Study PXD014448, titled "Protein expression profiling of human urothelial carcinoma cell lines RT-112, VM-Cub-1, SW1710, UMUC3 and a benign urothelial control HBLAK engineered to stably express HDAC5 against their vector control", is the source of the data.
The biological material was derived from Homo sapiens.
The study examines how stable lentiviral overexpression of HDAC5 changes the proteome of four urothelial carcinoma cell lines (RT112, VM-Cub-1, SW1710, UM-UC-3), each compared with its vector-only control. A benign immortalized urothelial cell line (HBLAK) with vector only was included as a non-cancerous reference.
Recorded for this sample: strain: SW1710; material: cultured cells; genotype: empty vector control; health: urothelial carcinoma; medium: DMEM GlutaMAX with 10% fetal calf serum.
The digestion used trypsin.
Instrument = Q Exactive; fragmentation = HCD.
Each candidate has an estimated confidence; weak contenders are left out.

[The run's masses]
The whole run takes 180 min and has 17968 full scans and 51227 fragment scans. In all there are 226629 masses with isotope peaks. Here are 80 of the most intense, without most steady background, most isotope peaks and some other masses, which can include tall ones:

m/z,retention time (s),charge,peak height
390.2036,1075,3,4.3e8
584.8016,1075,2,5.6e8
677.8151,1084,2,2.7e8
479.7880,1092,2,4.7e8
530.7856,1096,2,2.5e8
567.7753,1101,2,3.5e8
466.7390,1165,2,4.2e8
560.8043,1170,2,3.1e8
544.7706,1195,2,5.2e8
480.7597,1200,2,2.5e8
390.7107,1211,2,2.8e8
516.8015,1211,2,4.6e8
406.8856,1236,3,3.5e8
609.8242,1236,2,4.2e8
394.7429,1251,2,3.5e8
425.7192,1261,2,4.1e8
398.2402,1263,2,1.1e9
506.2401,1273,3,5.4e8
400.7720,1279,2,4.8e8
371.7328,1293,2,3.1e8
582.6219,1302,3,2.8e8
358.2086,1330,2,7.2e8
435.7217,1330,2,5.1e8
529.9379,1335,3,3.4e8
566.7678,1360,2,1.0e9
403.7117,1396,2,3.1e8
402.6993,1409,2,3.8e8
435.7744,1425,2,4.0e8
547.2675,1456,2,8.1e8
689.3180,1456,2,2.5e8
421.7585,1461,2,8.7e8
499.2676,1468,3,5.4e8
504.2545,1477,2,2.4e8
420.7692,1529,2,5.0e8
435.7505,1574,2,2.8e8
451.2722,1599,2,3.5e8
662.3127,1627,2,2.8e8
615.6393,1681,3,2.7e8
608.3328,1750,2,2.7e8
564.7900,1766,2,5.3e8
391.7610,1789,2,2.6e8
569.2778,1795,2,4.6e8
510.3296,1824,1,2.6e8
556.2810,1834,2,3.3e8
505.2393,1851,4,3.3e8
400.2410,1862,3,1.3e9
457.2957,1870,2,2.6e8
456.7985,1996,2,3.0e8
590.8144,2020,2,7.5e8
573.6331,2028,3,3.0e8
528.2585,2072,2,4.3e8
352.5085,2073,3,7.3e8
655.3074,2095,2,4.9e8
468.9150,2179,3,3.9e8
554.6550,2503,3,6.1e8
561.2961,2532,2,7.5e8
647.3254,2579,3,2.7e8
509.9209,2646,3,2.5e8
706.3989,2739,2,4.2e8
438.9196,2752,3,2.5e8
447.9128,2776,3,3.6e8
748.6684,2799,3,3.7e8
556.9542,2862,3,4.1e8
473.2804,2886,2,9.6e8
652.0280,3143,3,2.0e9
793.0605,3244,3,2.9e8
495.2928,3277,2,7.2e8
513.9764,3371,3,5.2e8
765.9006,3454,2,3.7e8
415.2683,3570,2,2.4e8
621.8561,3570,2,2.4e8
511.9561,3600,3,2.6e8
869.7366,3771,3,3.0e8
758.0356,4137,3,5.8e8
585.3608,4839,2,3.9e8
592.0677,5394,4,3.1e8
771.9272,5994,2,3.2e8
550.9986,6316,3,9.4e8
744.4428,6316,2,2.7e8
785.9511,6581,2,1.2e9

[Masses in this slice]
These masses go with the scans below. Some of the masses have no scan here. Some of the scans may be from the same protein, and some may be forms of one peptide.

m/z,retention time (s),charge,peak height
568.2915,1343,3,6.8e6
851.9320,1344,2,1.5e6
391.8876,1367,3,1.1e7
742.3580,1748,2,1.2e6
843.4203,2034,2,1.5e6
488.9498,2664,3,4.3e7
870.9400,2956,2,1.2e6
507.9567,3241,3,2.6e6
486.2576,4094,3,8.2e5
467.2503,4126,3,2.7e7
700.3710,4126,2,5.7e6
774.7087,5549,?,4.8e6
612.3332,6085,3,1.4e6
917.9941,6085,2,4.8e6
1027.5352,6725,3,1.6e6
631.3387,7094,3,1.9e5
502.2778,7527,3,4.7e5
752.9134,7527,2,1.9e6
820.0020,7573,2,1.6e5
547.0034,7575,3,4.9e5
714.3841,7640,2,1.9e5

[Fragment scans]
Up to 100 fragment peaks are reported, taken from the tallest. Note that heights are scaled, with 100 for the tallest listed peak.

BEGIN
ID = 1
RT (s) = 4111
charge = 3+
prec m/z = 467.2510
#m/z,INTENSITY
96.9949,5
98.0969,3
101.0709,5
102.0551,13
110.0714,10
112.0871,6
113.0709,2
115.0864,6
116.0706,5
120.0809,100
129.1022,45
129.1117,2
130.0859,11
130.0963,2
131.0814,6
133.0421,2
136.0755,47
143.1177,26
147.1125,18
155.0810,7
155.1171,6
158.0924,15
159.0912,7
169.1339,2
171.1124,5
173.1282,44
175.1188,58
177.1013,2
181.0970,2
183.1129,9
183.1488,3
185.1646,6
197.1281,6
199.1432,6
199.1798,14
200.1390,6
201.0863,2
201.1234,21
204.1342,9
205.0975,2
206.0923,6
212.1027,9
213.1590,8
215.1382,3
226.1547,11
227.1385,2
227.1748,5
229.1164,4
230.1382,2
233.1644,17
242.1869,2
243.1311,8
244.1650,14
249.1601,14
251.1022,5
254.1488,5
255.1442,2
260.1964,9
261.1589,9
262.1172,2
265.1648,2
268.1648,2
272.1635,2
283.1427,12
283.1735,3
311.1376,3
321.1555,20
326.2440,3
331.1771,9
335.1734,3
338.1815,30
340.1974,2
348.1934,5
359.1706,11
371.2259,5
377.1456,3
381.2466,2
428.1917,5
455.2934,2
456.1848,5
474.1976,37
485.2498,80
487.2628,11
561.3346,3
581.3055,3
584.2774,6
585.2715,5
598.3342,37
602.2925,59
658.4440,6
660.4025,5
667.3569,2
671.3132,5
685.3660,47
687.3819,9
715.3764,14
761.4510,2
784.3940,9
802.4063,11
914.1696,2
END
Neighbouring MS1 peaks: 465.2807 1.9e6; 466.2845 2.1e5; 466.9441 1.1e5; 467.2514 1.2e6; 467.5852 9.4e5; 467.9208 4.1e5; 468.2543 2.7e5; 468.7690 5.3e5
Suggested sequence: KPGGFDISLFYR (near certain, 99%)
Matched peaks:
112.0871 → R-NH3 immonium
120.0809 → F immonium
129.1117 → R immonium
136.0755 → Y immonium
155.0810 → internal-PG
158.0924 → y1-NH3+
173.1282 → internal-IS-CO
175.1188 → y1+
177.1013 → internal-GF-CO
183.1129 → internal-IS-H2O
201.1234 → internal-IS
205.0975 → internal-GF
212.1027 → internal-PGG
226.1547 → b2+
229.1164 → internal-DI
233.1644 → internal-LF-CO
243.1311 → y3++
261.1589 → internal-LF
262.1172 → internal-GGF
265.1648 → b3-H2O+
283.1427 → internal-FY-CO
283.1735 → b3+
311.1376 → internal-FY
321.1555 → y2-NH3+
338.1815 → y2+
340.1974 → b4+
348.1934 → internal-SLF
359.1706 → internal-PGGF
377.1456 → internal-GGFD
474.1976 → internal-PGGFD
485.2498 → y3+
487.2628 → b5+
581.3055 → y4-NH3+
584.2774 → b6-H2O+
585.2715 → b6-NH3+
598.3342 → y4+
602.2925 → b6+
667.3569 → y5-H2O+
685.3660 → y5+
687.3819 → a7+
715.3764 → b7+
784.3940 → b8-H2O+
802.4063 → b8+

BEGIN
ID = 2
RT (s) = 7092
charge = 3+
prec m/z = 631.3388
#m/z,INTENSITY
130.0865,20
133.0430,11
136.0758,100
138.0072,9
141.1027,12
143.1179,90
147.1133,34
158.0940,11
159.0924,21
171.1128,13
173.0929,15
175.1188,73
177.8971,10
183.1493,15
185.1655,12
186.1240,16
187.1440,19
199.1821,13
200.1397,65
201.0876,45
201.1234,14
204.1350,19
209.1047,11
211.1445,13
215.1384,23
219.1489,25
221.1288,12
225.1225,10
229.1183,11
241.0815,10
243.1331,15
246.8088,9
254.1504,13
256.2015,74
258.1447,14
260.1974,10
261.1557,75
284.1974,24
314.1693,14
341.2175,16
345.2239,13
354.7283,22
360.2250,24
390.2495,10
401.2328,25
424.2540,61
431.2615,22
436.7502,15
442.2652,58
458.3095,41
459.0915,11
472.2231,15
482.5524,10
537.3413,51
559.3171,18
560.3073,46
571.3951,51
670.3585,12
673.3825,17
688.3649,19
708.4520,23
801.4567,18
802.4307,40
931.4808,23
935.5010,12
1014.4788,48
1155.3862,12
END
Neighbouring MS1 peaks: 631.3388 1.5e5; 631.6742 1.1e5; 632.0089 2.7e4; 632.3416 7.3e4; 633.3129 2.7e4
Suggested sequence: (+57.02)-LLGTIYTAAEEIEAVGGK (very likely, 90%)
Matched peaks:
130.0865 → y1-NH3+
136.0758 → Y immonium
143.1179 → a1+
147.1133 → y1+
171.1128 → b1+
173.0929 → internal-TA
186.1240 → y2-H2O+
187.1440 → internal-TI-CO
201.0876 → internal-AE
204.1350 → y2+
215.1384 → internal-TI
225.1225 → internal-EI-H2O
243.1331 → internal-EI
256.2015 → a2+
261.1557 → y3+
284.1974 → b2+
314.1693 → internal-IEA
341.2175 → b3+
360.2250 → y4+
424.2540 → b4-H2O+
431.2615 → y5+
442.2652 → b4+
537.3413 → b5-H2O+
560.3073 → y6+
673.3825 → y7+
801.4567 → b7-H2O+
802.4307 → y8+
931.4808 → y9+

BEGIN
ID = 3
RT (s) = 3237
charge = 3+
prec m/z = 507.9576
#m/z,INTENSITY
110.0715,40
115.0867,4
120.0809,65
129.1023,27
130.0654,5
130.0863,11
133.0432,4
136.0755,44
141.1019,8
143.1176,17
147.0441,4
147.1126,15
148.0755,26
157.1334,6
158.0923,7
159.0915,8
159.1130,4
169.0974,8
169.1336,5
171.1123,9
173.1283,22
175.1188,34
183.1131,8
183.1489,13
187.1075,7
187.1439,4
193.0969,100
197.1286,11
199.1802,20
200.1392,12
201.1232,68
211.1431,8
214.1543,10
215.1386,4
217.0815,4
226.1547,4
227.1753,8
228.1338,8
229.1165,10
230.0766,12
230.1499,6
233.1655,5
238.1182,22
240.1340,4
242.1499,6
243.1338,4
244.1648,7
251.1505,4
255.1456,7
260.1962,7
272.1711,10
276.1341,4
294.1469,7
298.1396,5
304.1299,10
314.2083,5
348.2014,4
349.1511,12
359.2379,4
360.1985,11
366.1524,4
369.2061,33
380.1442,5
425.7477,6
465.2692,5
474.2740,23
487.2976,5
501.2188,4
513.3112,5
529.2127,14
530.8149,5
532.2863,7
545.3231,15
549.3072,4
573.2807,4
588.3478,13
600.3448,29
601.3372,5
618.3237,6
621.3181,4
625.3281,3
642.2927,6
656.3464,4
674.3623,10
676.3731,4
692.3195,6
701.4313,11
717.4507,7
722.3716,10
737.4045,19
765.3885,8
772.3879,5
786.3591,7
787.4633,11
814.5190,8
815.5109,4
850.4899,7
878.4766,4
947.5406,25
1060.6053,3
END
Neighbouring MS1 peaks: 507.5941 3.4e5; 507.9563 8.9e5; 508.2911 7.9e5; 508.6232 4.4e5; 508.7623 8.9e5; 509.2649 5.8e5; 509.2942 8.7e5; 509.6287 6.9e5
Suggested sequence: (+57.02)-YQILPLHSQIPR (likely, 75%)
Matched peaks:
110.0715 → H immonium
136.0755 → Y immonium
158.0923 → y1-NH3+
175.1188 → y1+
193.0969 → a1+
255.1456 → y2-NH3+
272.1711 → y2+
348.2014 → internal-PLH
349.1511 → b2+
360.1985 → y6-H2O++
369.2061 → y6++
425.7477 → y7++
465.2692 → y8-H2O++
474.2740 → y8++
513.3112 → y4+
530.8149 → y9++
600.3448 → y5+
676.3731 → internal-PLHSQI
737.4045 → y6+
850.4899 → y7+
947.5406 → y8+

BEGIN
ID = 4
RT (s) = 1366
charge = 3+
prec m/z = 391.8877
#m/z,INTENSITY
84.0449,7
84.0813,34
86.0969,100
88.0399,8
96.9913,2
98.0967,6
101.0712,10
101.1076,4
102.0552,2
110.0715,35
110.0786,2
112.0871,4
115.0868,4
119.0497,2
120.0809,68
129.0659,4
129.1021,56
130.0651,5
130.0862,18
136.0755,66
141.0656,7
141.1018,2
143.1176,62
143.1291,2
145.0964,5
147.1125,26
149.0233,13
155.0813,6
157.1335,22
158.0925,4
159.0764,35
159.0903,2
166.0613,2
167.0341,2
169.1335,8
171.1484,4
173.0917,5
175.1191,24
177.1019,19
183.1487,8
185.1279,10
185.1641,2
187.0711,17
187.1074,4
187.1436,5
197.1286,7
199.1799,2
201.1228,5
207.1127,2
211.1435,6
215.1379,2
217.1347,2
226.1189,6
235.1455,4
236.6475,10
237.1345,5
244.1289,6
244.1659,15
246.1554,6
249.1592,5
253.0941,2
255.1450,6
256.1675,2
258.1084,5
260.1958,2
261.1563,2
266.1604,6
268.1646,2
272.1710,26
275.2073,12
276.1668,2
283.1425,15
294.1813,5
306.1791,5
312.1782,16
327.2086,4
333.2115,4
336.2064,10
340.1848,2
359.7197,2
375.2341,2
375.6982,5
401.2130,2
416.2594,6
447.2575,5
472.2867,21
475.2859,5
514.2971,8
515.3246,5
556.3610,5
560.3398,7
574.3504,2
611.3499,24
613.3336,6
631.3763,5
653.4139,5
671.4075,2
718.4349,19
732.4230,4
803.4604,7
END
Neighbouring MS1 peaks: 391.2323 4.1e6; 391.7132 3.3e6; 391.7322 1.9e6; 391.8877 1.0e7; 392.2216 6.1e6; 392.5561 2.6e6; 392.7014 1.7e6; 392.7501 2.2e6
Suggested sequence: DAALATALGDKK (near certain, 99%)
Matched peaks:
84.0813 → K-NH3 immonium
86.0969 → L/I immonium
88.0399 → a1+
101.1076 → K immonium
129.1021 → y1-H2O+
130.0862 → y1-NH3+
147.1125 → y1+
159.0764 → a2+
187.0711 → b2+
187.1074 → y3-NH3++
226.1189 → internal-ATA-H2O
244.1289 → internal-ATA
256.1675 → internal-AAL
258.1084 → b3+
275.2073 → y2+
447.2575 → y4+
560.3398 → y5+
631.3763 → y6+
732.4230 → y7+
803.4604 → y8+

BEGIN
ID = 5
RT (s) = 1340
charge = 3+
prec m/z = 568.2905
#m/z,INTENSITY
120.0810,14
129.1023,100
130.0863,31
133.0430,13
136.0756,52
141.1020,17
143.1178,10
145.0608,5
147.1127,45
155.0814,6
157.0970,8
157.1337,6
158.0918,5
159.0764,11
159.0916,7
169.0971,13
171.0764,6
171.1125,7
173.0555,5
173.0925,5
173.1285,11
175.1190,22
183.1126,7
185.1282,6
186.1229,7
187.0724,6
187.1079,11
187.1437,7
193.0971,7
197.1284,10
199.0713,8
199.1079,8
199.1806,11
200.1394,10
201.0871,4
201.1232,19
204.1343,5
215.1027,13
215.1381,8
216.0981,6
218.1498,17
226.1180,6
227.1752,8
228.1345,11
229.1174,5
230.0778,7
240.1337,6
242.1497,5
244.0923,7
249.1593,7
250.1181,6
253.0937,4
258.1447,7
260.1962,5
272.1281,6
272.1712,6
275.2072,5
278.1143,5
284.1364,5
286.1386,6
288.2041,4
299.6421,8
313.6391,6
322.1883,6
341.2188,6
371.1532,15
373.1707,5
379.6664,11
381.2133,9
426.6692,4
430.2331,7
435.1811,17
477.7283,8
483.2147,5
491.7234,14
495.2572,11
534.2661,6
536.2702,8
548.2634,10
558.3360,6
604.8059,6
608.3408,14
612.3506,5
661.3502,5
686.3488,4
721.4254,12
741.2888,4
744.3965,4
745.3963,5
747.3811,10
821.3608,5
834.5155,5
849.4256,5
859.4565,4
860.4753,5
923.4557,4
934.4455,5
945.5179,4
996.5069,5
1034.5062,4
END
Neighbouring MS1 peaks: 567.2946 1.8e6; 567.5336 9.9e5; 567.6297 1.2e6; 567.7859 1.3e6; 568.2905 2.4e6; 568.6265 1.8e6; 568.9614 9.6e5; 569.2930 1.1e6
Suggested sequence: C(+57.02)KAEHDQLLLNYAK (near certain, 99%)
Matched peaks:
129.1023 → y1-H2O+
130.0863 → y1-NH3+
133.0430 → a1+
136.0756 → Y immonium
147.1127 → y1+
200.1394 → y2-H2O+
201.1232 → y2-NH3+
218.1498 → y2+
313.6391 → b5++
341.2188 → internal-LLN
371.1532 → b6++
381.2133 → y3+
426.6692 → b7-NH3++
435.1811 → b7++
483.2147 → b8-NH3++
491.7234 → b8++
495.2572 → y4+
548.2634 → b9++
604.8059 → b10++
608.3408 → y5+
721.4254 → y6+
834.5155 → y7+

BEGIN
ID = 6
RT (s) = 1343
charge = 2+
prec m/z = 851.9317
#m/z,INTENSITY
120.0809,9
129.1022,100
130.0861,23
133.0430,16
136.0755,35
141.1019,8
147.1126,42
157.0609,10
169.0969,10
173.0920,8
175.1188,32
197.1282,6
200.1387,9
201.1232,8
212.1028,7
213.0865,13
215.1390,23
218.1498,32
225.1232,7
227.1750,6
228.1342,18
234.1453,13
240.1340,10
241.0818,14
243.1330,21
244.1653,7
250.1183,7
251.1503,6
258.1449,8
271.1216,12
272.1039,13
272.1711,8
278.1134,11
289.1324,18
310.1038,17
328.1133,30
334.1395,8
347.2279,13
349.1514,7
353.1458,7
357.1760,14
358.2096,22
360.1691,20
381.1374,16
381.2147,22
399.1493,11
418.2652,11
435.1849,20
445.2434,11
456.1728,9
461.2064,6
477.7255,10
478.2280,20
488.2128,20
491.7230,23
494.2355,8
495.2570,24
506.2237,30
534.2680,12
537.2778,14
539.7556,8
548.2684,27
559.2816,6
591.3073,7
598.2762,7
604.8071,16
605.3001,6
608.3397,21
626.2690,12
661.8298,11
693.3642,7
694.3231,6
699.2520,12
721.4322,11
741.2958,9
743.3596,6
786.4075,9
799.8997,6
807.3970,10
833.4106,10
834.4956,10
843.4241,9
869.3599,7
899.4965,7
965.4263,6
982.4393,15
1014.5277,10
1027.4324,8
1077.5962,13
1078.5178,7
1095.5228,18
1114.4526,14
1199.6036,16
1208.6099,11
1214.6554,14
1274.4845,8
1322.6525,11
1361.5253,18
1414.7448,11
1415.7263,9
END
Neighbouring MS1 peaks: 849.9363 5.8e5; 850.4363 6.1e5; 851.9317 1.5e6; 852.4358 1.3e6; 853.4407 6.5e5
The same neutral mass as scan 5, at another charge and at about the same time. Recurring here: that scan's b9++, b10++, y1+, y2+, y3+, y4+, y5+ and y6+.
Suggested sequence: C(+57.02)KAEHDQLLLNYAK (near certain, 99%)
Matched peaks:
129.1022 → y1-H2O+
130.0861 → y1-NH3+
133.0430 → a1+
136.0755 → Y immonium
147.1126 → y1+
200.1387 → y2-H2O+
201.1232 → y2-NH3+
218.1498 → y2+
227.1750 → internal-LL
228.1342 → internal-LN
250.1183 → internal-NY-CO
271.1216 → b2-H2O+
272.1039 → b2-NH3+
278.1134 → internal-NY
289.1324 → b2+
349.1514 → internal-NYA
357.1760 → internal-DQL
360.1691 → b3+
381.2147 → y3+
435.1849 → b7++
478.2280 → y4-NH3+
491.7230 → b8++
494.2355 → internal-HDQL
495.2570 → y4+
539.7556 → b9-NH3++
548.2684 → b9++
591.3073 → y5-NH3+
598.2762 → a5+
604.8071 → b10++
608.3397 → y5+
626.2690 → b5+
661.8298 → b11++
721.4322 → y6+
741.2958 → b6+
743.3596 → b12++
843.4241 → prec-NH3++
869.3599 → b7+
965.4263 → b8-NH3+
982.4393 → b8+
1077.5962 → y9+
1095.5228 → b9+
1208.6099 → b10+
1214.6554 → y10+
1322.6525 → b11+
1414.7448 → y12+

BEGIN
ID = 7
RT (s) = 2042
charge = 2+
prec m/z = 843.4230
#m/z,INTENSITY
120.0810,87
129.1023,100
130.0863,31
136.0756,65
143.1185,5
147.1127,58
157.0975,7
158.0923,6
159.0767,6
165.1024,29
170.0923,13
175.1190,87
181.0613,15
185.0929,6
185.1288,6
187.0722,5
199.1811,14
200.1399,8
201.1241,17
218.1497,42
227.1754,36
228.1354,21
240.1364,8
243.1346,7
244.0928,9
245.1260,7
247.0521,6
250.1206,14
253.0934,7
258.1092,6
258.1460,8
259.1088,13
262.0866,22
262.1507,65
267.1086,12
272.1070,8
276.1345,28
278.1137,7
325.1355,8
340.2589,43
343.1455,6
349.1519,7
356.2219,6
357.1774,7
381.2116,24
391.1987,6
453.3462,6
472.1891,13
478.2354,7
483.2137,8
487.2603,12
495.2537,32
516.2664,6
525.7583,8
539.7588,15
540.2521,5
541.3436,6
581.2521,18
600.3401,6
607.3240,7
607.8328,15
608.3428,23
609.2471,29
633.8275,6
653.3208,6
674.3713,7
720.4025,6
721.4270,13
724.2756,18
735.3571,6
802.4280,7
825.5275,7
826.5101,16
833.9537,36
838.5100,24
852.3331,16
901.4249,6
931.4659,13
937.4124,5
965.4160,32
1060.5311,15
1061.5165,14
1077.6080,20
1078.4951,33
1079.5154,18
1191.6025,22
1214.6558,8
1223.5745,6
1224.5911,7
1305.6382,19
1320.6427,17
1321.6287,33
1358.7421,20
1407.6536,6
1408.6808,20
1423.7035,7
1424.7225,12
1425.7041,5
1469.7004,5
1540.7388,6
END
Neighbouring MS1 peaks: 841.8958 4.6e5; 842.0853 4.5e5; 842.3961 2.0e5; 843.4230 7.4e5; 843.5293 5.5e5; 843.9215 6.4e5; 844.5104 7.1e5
Against scan 6, this peptide measures about 17.02 Da lighter. The peaks in common include that scan's y1+, y2+, y3+, y4+, y5+, y6+, y9+ and y10+. Moved by the same mass: that scan's b2+ to 272.1070, b3+ to 343.1455, b5+ to 609.2471, b6+ to 724.2756, b7+ to 852.3331.
Suggested sequence: C(+39.99)KAEHDQLLLNYAK (likely, 75%)
Matched peaks:
129.1023 → y1-H2O+
130.0863 → y1-NH3+
136.0756 → Y immonium
147.1127 → y1+
200.1399 → y2-H2O+
201.1241 → y2-NH3+
218.1497 → y2+
272.1070 → b2+
325.1355 → b3-H2O+
340.2589 → internal-LLL
343.1455 → b3+
349.1519 → internal-NYA
357.1774 → internal-DQL
381.2116 → y3+
391.1987 → internal-LNY
472.1891 → b4+
478.2354 → y4-NH3+
483.2137 → b8++
495.2537 → y4+
539.7588 → b9++
581.2521 → a5+
607.8328 → y10++
608.3428 → y5+
609.2471 → b5+
653.3208 → b11++
721.4270 → y6+
724.2756 → b6+
852.3331 → b7+
965.4160 → b8+
1077.6080 → y9+
1078.4951 → b9+
1191.6025 → b10+
1214.6558 → y10+
1305.6382 → b11+

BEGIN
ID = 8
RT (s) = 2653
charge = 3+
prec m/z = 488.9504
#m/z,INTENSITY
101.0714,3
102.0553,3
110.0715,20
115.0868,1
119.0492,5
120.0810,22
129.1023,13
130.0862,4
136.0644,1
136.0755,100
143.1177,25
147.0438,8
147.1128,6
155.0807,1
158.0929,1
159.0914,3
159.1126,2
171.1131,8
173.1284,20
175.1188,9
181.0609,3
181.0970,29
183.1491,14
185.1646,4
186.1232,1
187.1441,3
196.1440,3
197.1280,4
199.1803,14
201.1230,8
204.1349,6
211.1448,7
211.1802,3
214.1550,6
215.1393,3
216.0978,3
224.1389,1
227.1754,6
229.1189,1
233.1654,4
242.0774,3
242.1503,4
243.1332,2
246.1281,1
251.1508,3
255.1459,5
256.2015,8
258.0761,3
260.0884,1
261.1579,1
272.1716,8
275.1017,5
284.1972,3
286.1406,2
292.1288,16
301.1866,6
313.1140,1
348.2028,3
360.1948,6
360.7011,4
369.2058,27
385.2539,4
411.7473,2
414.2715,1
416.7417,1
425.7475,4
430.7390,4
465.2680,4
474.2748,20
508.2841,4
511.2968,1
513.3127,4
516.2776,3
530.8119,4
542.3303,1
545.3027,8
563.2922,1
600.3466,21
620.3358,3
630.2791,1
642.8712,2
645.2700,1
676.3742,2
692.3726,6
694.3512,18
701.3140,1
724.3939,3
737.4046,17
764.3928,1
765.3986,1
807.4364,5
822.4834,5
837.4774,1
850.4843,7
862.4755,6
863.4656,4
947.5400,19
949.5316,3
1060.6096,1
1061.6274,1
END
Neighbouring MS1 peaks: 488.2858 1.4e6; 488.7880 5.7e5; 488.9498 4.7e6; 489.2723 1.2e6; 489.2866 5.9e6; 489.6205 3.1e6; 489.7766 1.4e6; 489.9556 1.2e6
Suggested sequence: YQILPLHSQIPR (near certain, 99%)
Matched peaks:
101.0714 → Q immonium
110.0715 → H immonium
136.0755 → Y immonium
158.0929 → y1-NH3+
175.1188 → y1+
183.1491 → internal-LP-CO
199.1803 → internal-IL-CO
211.1448 → internal-LP
214.1550 → internal-QI-CO
216.0978 → internal-SQ
227.1754 → internal-IL
242.1503 → internal-QI
251.1508 → internal-LH
255.1459 → y2-NH3+
272.1716 → y2+
275.1017 → b2-NH3+
292.1288 → b2+
348.2028 → internal-PLH
369.2058 → y6++
385.2539 → y3+
416.7417 → y7-H2O++
425.7475 → y7++
465.2680 → y8-H2O++
474.2748 → y8++
513.3127 → y4+
530.8119 → y9++
563.2922 → internal-PLHSQ
600.3466 → y5+
642.8712 → y11-NH3++
676.3742 → internal-PLHSQI
737.4046 → y6+
850.4843 → y7+
947.5400 → y8+

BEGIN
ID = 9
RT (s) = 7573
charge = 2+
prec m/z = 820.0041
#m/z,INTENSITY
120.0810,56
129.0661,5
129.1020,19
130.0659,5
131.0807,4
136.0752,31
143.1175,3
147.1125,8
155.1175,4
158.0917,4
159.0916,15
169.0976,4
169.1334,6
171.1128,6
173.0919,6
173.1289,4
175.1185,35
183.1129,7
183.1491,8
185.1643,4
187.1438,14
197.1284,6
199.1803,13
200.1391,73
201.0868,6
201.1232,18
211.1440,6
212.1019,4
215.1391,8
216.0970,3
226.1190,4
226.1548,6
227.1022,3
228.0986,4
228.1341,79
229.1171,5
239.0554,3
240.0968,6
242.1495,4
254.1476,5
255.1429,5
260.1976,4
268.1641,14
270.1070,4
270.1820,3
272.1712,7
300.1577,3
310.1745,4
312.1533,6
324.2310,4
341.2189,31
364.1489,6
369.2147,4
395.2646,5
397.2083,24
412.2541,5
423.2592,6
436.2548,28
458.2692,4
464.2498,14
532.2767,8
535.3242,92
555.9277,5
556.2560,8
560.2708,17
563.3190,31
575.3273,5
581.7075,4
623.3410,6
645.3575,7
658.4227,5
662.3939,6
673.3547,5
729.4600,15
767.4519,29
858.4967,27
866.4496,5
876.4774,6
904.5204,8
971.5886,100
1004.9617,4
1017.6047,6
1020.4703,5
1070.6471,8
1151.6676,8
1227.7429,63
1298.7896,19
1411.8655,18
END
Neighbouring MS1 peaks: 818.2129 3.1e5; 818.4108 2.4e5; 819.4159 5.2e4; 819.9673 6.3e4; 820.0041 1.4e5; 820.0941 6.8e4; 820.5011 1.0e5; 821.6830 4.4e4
Suggested sequence: (+57.02)-AVLAPLIALVYSVPR (very likely, 90%)
Matched peaks:
129.0661 → b1+
136.0752 → Y immonium
158.0917 → y1-NH3+
175.1185 → y1+
200.1391 → a2+
228.1341 → b2+
255.1429 → y2-NH3+
272.1712 → y2+
341.2189 → b3+
395.2646 → internal-LAPL
412.2541 → b4+
458.2692 → y4+
904.5204 → y8+
1017.6047 → y9+
1227.7429 → y11+
1298.7896 → y12+
1411.8655 → y13+

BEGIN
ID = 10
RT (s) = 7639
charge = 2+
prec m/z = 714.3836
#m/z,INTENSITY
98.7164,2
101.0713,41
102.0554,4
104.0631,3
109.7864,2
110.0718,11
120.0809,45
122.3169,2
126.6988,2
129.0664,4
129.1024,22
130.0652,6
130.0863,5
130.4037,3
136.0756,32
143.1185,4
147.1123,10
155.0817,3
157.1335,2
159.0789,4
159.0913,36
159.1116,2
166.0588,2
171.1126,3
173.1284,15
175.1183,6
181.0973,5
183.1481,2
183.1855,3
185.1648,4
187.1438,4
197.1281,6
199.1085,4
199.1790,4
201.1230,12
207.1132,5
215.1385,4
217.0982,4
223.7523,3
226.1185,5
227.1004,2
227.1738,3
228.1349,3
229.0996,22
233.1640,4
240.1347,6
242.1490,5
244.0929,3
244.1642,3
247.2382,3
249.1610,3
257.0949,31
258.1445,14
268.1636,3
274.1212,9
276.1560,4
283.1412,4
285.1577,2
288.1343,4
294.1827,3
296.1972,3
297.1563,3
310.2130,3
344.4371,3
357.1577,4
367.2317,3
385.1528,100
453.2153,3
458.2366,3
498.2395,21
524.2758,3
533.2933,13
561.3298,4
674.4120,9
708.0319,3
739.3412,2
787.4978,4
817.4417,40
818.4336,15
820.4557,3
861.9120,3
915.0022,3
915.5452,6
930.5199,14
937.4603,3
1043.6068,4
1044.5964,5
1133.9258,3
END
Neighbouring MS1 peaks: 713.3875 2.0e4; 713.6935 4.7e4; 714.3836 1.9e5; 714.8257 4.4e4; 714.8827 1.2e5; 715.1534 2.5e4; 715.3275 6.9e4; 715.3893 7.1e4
Suggested sequence: C(+39.99)LQLLGNLGSLEK (likely, 75%)
Matched peaks:
101.0713 → Q immonium
102.0554 → E immonium
129.1024 → y1-H2O+
130.0863 → y1-NH3+
147.1123 → y1+
229.0996 → a2+
257.0949 → b2+
258.1445 → y2-H2O+
276.1560 → y2+
285.1577 → internal-LGN
357.1577 → a3+
385.1528 → b3+
498.2395 → b4+
533.2933 → y5+
817.4417 → y8+
930.5199 → y9+
1043.6068 → y10+

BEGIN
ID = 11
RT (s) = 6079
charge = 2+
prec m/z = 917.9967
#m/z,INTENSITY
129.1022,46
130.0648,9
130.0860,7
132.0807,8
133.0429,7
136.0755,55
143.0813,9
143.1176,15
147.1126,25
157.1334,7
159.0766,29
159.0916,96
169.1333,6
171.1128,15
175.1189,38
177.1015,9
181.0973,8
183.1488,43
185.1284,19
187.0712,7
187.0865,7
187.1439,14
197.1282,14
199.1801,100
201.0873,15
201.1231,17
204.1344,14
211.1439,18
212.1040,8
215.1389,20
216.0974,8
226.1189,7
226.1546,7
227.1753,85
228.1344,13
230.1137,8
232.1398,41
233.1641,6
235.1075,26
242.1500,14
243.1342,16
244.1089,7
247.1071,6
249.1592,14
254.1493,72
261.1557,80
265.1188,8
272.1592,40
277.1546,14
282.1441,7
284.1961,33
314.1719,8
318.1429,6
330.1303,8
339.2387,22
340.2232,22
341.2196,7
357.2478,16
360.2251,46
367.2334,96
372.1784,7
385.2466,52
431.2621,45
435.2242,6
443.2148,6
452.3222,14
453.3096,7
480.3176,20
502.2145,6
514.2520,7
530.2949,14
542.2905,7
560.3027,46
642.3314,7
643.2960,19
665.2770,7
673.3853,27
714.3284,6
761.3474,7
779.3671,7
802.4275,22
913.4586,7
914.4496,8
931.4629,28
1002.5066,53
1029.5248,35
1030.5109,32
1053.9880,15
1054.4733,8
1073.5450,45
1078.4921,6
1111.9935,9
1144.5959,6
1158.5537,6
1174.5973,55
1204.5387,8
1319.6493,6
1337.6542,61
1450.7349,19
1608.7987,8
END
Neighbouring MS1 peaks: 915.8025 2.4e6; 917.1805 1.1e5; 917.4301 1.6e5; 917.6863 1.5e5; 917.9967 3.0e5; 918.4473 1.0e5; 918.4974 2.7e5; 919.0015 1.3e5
Against scan 2, the neutral mass is about 57.02 Da lighter. Recurring here: scan 2's y2+, y3+, y4+, y5+, y6+, y7+, y8+ and y9+. Moved by the same mass: that scan's b2+ to 227.1753, b3+ to 284.1961, b4+ to 385.2466.
Suggested sequence: LLGTIYTAAEEIEAVGGK (near certain, 99%)
Matched peaks:
129.1022 → y1-H2O+
130.0860 → y1-NH3+
136.0755 → Y immonium
143.0813 → internal-AA
143.1176 → internal-LG-CO
147.1126 → y1+
159.0766 → internal-GT
171.1128 → internal-LG
187.1439 → internal-TI-CO
197.1282 → internal-TI-H2O
199.1801 → a2+
201.0873 → internal-AE
204.1344 → y2+
215.1389 → internal-TI
227.1753 → b2+
228.1344 → internal-AVG
243.1342 → internal-EI
247.1071 → internal-YT-H2O
249.1592 → internal-IY-CO
254.1493 → internal-LGT-H2O
261.1557 → y3+
265.1188 → internal-YT
272.1592 → internal-LGT
277.1546 → internal-IY
284.1961 → b3+
314.1719 → internal-IEA
330.1303 → internal-AEE
357.2478 → a4+
360.2251 → y4+
367.2334 → b4-H2O+
372.1784 → internal-EEI
385.2466 → b4+
431.2621 → y5+
435.2242 → internal-GTIY
443.2148 → internal-AEEI
480.3176 → b5-H2O+
542.2905 → y6-H2O+
560.3027 → y6+
673.3853 → y7+
802.4275 → y8+
913.4586 → y9-H2O+
914.4496 → y9-NH3+
931.4629 → y9+
1002.5066 → y10+
1073.5450 → y11+
1144.5959 → b11-H2O+
1174.5973 → y12+
1319.6493 → y13-H2O+
1337.6542 → y13+
1450.7349 → y14+
1608.7987 → y16+

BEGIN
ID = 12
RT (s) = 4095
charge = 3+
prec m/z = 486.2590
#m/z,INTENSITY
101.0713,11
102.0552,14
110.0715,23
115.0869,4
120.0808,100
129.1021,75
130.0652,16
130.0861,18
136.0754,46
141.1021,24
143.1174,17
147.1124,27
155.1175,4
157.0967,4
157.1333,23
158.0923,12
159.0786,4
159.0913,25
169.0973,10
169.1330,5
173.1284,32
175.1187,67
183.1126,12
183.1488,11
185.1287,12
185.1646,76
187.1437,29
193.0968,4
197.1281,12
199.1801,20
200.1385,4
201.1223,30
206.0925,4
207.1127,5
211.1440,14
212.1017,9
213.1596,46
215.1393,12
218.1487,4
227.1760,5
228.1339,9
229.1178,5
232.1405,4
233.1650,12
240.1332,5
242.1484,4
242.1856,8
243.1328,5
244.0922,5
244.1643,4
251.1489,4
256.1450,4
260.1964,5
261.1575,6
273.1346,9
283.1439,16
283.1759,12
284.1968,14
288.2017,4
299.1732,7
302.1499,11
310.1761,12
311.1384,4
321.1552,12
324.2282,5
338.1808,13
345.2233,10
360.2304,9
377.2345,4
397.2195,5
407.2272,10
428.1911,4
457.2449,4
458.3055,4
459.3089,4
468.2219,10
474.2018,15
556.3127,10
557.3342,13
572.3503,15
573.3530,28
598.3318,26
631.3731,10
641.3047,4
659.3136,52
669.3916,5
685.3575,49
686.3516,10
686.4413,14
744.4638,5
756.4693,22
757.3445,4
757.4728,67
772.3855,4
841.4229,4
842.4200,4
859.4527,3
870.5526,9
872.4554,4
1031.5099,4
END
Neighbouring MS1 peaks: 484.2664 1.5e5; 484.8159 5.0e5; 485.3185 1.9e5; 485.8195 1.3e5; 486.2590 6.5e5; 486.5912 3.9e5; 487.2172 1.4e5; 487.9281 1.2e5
Suggested sequence: unknown

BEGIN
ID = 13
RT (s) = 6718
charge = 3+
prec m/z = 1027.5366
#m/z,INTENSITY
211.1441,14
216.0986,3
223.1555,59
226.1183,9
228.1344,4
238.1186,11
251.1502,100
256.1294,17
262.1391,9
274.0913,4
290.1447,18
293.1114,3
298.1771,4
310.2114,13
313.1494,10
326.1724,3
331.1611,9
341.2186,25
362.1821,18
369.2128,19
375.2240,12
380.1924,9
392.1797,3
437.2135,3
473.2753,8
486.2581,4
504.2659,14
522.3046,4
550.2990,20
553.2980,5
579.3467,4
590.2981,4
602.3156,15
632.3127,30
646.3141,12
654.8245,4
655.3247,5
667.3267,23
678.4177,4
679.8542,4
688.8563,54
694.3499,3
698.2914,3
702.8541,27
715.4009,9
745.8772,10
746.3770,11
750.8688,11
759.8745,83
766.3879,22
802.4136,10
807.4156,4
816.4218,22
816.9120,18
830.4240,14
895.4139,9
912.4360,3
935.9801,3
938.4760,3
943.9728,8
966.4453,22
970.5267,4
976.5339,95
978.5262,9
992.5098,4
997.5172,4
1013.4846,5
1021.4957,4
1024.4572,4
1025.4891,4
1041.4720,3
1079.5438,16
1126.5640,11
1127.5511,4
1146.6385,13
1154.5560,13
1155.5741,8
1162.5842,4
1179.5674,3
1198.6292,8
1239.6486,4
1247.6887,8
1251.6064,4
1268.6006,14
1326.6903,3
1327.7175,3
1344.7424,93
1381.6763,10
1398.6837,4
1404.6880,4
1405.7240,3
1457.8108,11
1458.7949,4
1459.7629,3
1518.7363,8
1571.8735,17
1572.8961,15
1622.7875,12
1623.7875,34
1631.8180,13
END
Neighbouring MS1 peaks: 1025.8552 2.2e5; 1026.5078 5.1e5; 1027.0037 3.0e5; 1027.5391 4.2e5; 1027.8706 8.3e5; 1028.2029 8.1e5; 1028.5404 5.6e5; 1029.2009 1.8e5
Suggested sequence: no reliable match

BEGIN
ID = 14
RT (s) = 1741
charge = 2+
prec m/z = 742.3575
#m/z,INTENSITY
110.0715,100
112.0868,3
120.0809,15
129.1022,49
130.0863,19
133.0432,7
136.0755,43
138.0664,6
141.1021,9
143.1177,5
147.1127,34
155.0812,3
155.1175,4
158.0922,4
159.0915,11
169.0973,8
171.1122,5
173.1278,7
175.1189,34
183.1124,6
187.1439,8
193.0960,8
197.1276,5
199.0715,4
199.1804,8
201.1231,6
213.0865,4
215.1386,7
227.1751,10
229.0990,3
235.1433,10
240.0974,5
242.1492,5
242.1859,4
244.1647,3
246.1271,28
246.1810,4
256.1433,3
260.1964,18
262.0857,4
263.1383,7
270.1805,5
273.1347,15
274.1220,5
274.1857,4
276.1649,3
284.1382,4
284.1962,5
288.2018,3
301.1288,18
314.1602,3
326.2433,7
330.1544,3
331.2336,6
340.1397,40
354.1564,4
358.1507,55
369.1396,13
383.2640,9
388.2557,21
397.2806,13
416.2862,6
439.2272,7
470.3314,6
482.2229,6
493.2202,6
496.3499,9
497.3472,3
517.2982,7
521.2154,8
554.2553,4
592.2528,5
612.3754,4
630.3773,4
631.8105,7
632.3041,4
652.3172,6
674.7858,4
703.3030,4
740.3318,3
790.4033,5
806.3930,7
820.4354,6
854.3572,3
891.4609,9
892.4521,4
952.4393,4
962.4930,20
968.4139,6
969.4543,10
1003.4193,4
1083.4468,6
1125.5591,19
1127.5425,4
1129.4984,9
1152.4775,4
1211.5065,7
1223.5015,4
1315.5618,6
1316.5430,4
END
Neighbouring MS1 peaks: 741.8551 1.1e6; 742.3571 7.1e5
Suggested sequence: GYHYATC(+57.02)LEGALK selected as M+1 (very likely, 90%)
Matched peaks:
110.0715 → H immonium
129.1022 → y1-H2O+
130.0863 → y1-NH3+
133.0432 → C(cam) immonium
136.0755 → Y immonium
147.1127 → y1+
193.0960 → a2+
242.1492 → internal-GAL
242.1859 → y2-H2O+
246.1271 → internal-C(+57.02)L-CO
260.1964 → y2+
262.0857 → internal-TC(+57.02)
273.1347 → internal-YH-CO
274.1220 → internal-C(+57.02)L
301.1288 → internal-YH
330.1544 → a3+
331.2336 → y3+
340.1397 → b3-H2O+
358.1507 → b3+
388.2557 → y4+
493.2202 → a4+
517.2982 → y5+
521.2154 → b4+
592.2528 → b5+
612.3754 → y6-H2O+
630.3773 → y6+
631.8105 → y11++
790.4033 → y7+
891.4609 → y8+
962.4930 → y9+
1125.5591 → y10+
1152.4775 → b10+
1223.5015 → b11+

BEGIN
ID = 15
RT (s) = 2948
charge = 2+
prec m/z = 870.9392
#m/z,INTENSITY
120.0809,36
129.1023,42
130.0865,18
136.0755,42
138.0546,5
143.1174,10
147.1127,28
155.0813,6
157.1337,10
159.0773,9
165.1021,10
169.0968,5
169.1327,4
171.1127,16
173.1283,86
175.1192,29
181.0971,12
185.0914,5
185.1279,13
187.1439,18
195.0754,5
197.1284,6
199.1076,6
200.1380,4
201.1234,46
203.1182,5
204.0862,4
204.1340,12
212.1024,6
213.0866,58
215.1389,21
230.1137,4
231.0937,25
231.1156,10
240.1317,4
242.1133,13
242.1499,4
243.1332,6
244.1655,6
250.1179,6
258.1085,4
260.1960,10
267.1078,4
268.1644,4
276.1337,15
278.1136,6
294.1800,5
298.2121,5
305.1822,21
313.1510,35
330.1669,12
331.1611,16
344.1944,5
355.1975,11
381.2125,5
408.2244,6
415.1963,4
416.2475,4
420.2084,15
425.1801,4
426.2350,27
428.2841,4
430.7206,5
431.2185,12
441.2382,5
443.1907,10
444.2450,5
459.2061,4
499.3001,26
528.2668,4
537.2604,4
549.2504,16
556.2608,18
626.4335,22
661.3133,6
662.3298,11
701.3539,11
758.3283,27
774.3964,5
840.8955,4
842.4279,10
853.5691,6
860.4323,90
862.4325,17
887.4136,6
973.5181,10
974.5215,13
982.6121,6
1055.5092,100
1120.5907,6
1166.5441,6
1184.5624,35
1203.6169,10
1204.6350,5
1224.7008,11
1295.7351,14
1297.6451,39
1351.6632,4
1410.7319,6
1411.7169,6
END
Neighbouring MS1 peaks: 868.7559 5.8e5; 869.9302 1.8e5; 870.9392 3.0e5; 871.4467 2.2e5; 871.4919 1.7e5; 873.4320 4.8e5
Suggested sequence: ASATIIEPAGESDNPLR (near certain, 99%)
Matched peaks:
159.0773 → b2+
175.1192 → y1+
212.1024 → b3-H2O+
230.1137 → b3+
258.1085 → internal-AGE
313.1510 → b4-H2O+
331.1611 → b4+
416.2475 → a5+
426.2350 → b5-H2O+
444.2450 → b5+
499.3001 → y4+
528.2668 → y10++
701.3539 → y6+
862.4325 → prec-NH3++
887.4136 → y8+
1055.5092 → y10+
1166.5441 → y11-H2O+
1184.5624 → y11+
1297.6451 → y12+
1410.7319 → y13+

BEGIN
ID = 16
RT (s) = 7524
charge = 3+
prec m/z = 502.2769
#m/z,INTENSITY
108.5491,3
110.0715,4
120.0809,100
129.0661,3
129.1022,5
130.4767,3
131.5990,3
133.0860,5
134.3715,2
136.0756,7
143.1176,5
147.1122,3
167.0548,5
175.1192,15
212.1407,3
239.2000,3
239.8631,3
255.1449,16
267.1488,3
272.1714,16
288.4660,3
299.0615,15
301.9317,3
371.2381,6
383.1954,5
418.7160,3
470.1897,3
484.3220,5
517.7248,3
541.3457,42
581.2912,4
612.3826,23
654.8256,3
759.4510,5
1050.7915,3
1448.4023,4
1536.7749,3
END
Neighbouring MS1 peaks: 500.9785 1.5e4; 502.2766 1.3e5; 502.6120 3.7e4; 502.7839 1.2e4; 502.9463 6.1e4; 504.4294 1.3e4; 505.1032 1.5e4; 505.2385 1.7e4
Suggested sequence: EEGILGFFAGLVPR (near certain, 99%)
Matched peaks:
120.0809 → F immonium
129.0661 → internal-AG
175.1192 → y1+
255.1449 → y2-NH3+
272.1714 → y2+
371.2381 → y3+
484.3220 → y4+
541.3457 → y5+
581.2912 → b6-H2O+
612.3826 → y6+
759.4510 → y7+

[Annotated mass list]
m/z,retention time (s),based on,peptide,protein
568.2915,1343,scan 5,C(+57.02)KAEHDQLLLNYAK,LMNB1
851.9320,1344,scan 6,C(+57.02)KAEHDQLLLNYAK,LMNB1
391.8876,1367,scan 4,DAALATALGDKK,LMNB1
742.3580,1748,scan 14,GYHYATC(+57.02)LEGALK selected as M+1,GFPT1
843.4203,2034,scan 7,C(+39.99)KAEHDQLLLNYAK (uncertain),"LMNB1, if the peptide is right"
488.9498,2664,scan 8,YQILPLHSQIPR,DHX9
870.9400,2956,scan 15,ASATIIEPAGESDNPLR,INTS4
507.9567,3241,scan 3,(+57.02)-YQILPLHSQIPR (uncertain),"DHX9, if the peptide is right"
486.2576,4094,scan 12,not assigned,-
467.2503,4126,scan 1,KPGGFDISLFYR,XRCC6
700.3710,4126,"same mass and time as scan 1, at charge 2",KPGGFDISLFYR,XRCC6
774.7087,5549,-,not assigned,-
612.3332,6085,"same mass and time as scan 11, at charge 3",LLGTIYTAAEEIEAVGGK,HSDL2
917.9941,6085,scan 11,LLGTIYTAAEEIEAVGGK,HSDL2
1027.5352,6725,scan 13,not assigned,-
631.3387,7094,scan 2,(+57.02)-LLGTIYTAAEEIEAVGGK,HSDL2
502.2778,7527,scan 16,EEGILGFFAGLVPR,MTCH2
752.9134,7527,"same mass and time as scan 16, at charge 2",EEGILGFFAGLVPR,MTCH2
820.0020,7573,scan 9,(+57.02)-AVLAPLIALVYSVPR,TMX2
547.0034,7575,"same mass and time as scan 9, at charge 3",(+57.02)-AVLAPLIALVYSVPR,TMX2
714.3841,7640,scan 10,C(+39.99)LQLLGNLGSLEK (uncertain),"INTS4, if the peptide is right"

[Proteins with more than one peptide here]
- Scans 4, 5 and 6: 2 peptides of Lamin-B1 (LMNB1, P20700). These scans cover residues 110-123 and 146-157 of its 586 residues. Scan 7 may belong here too.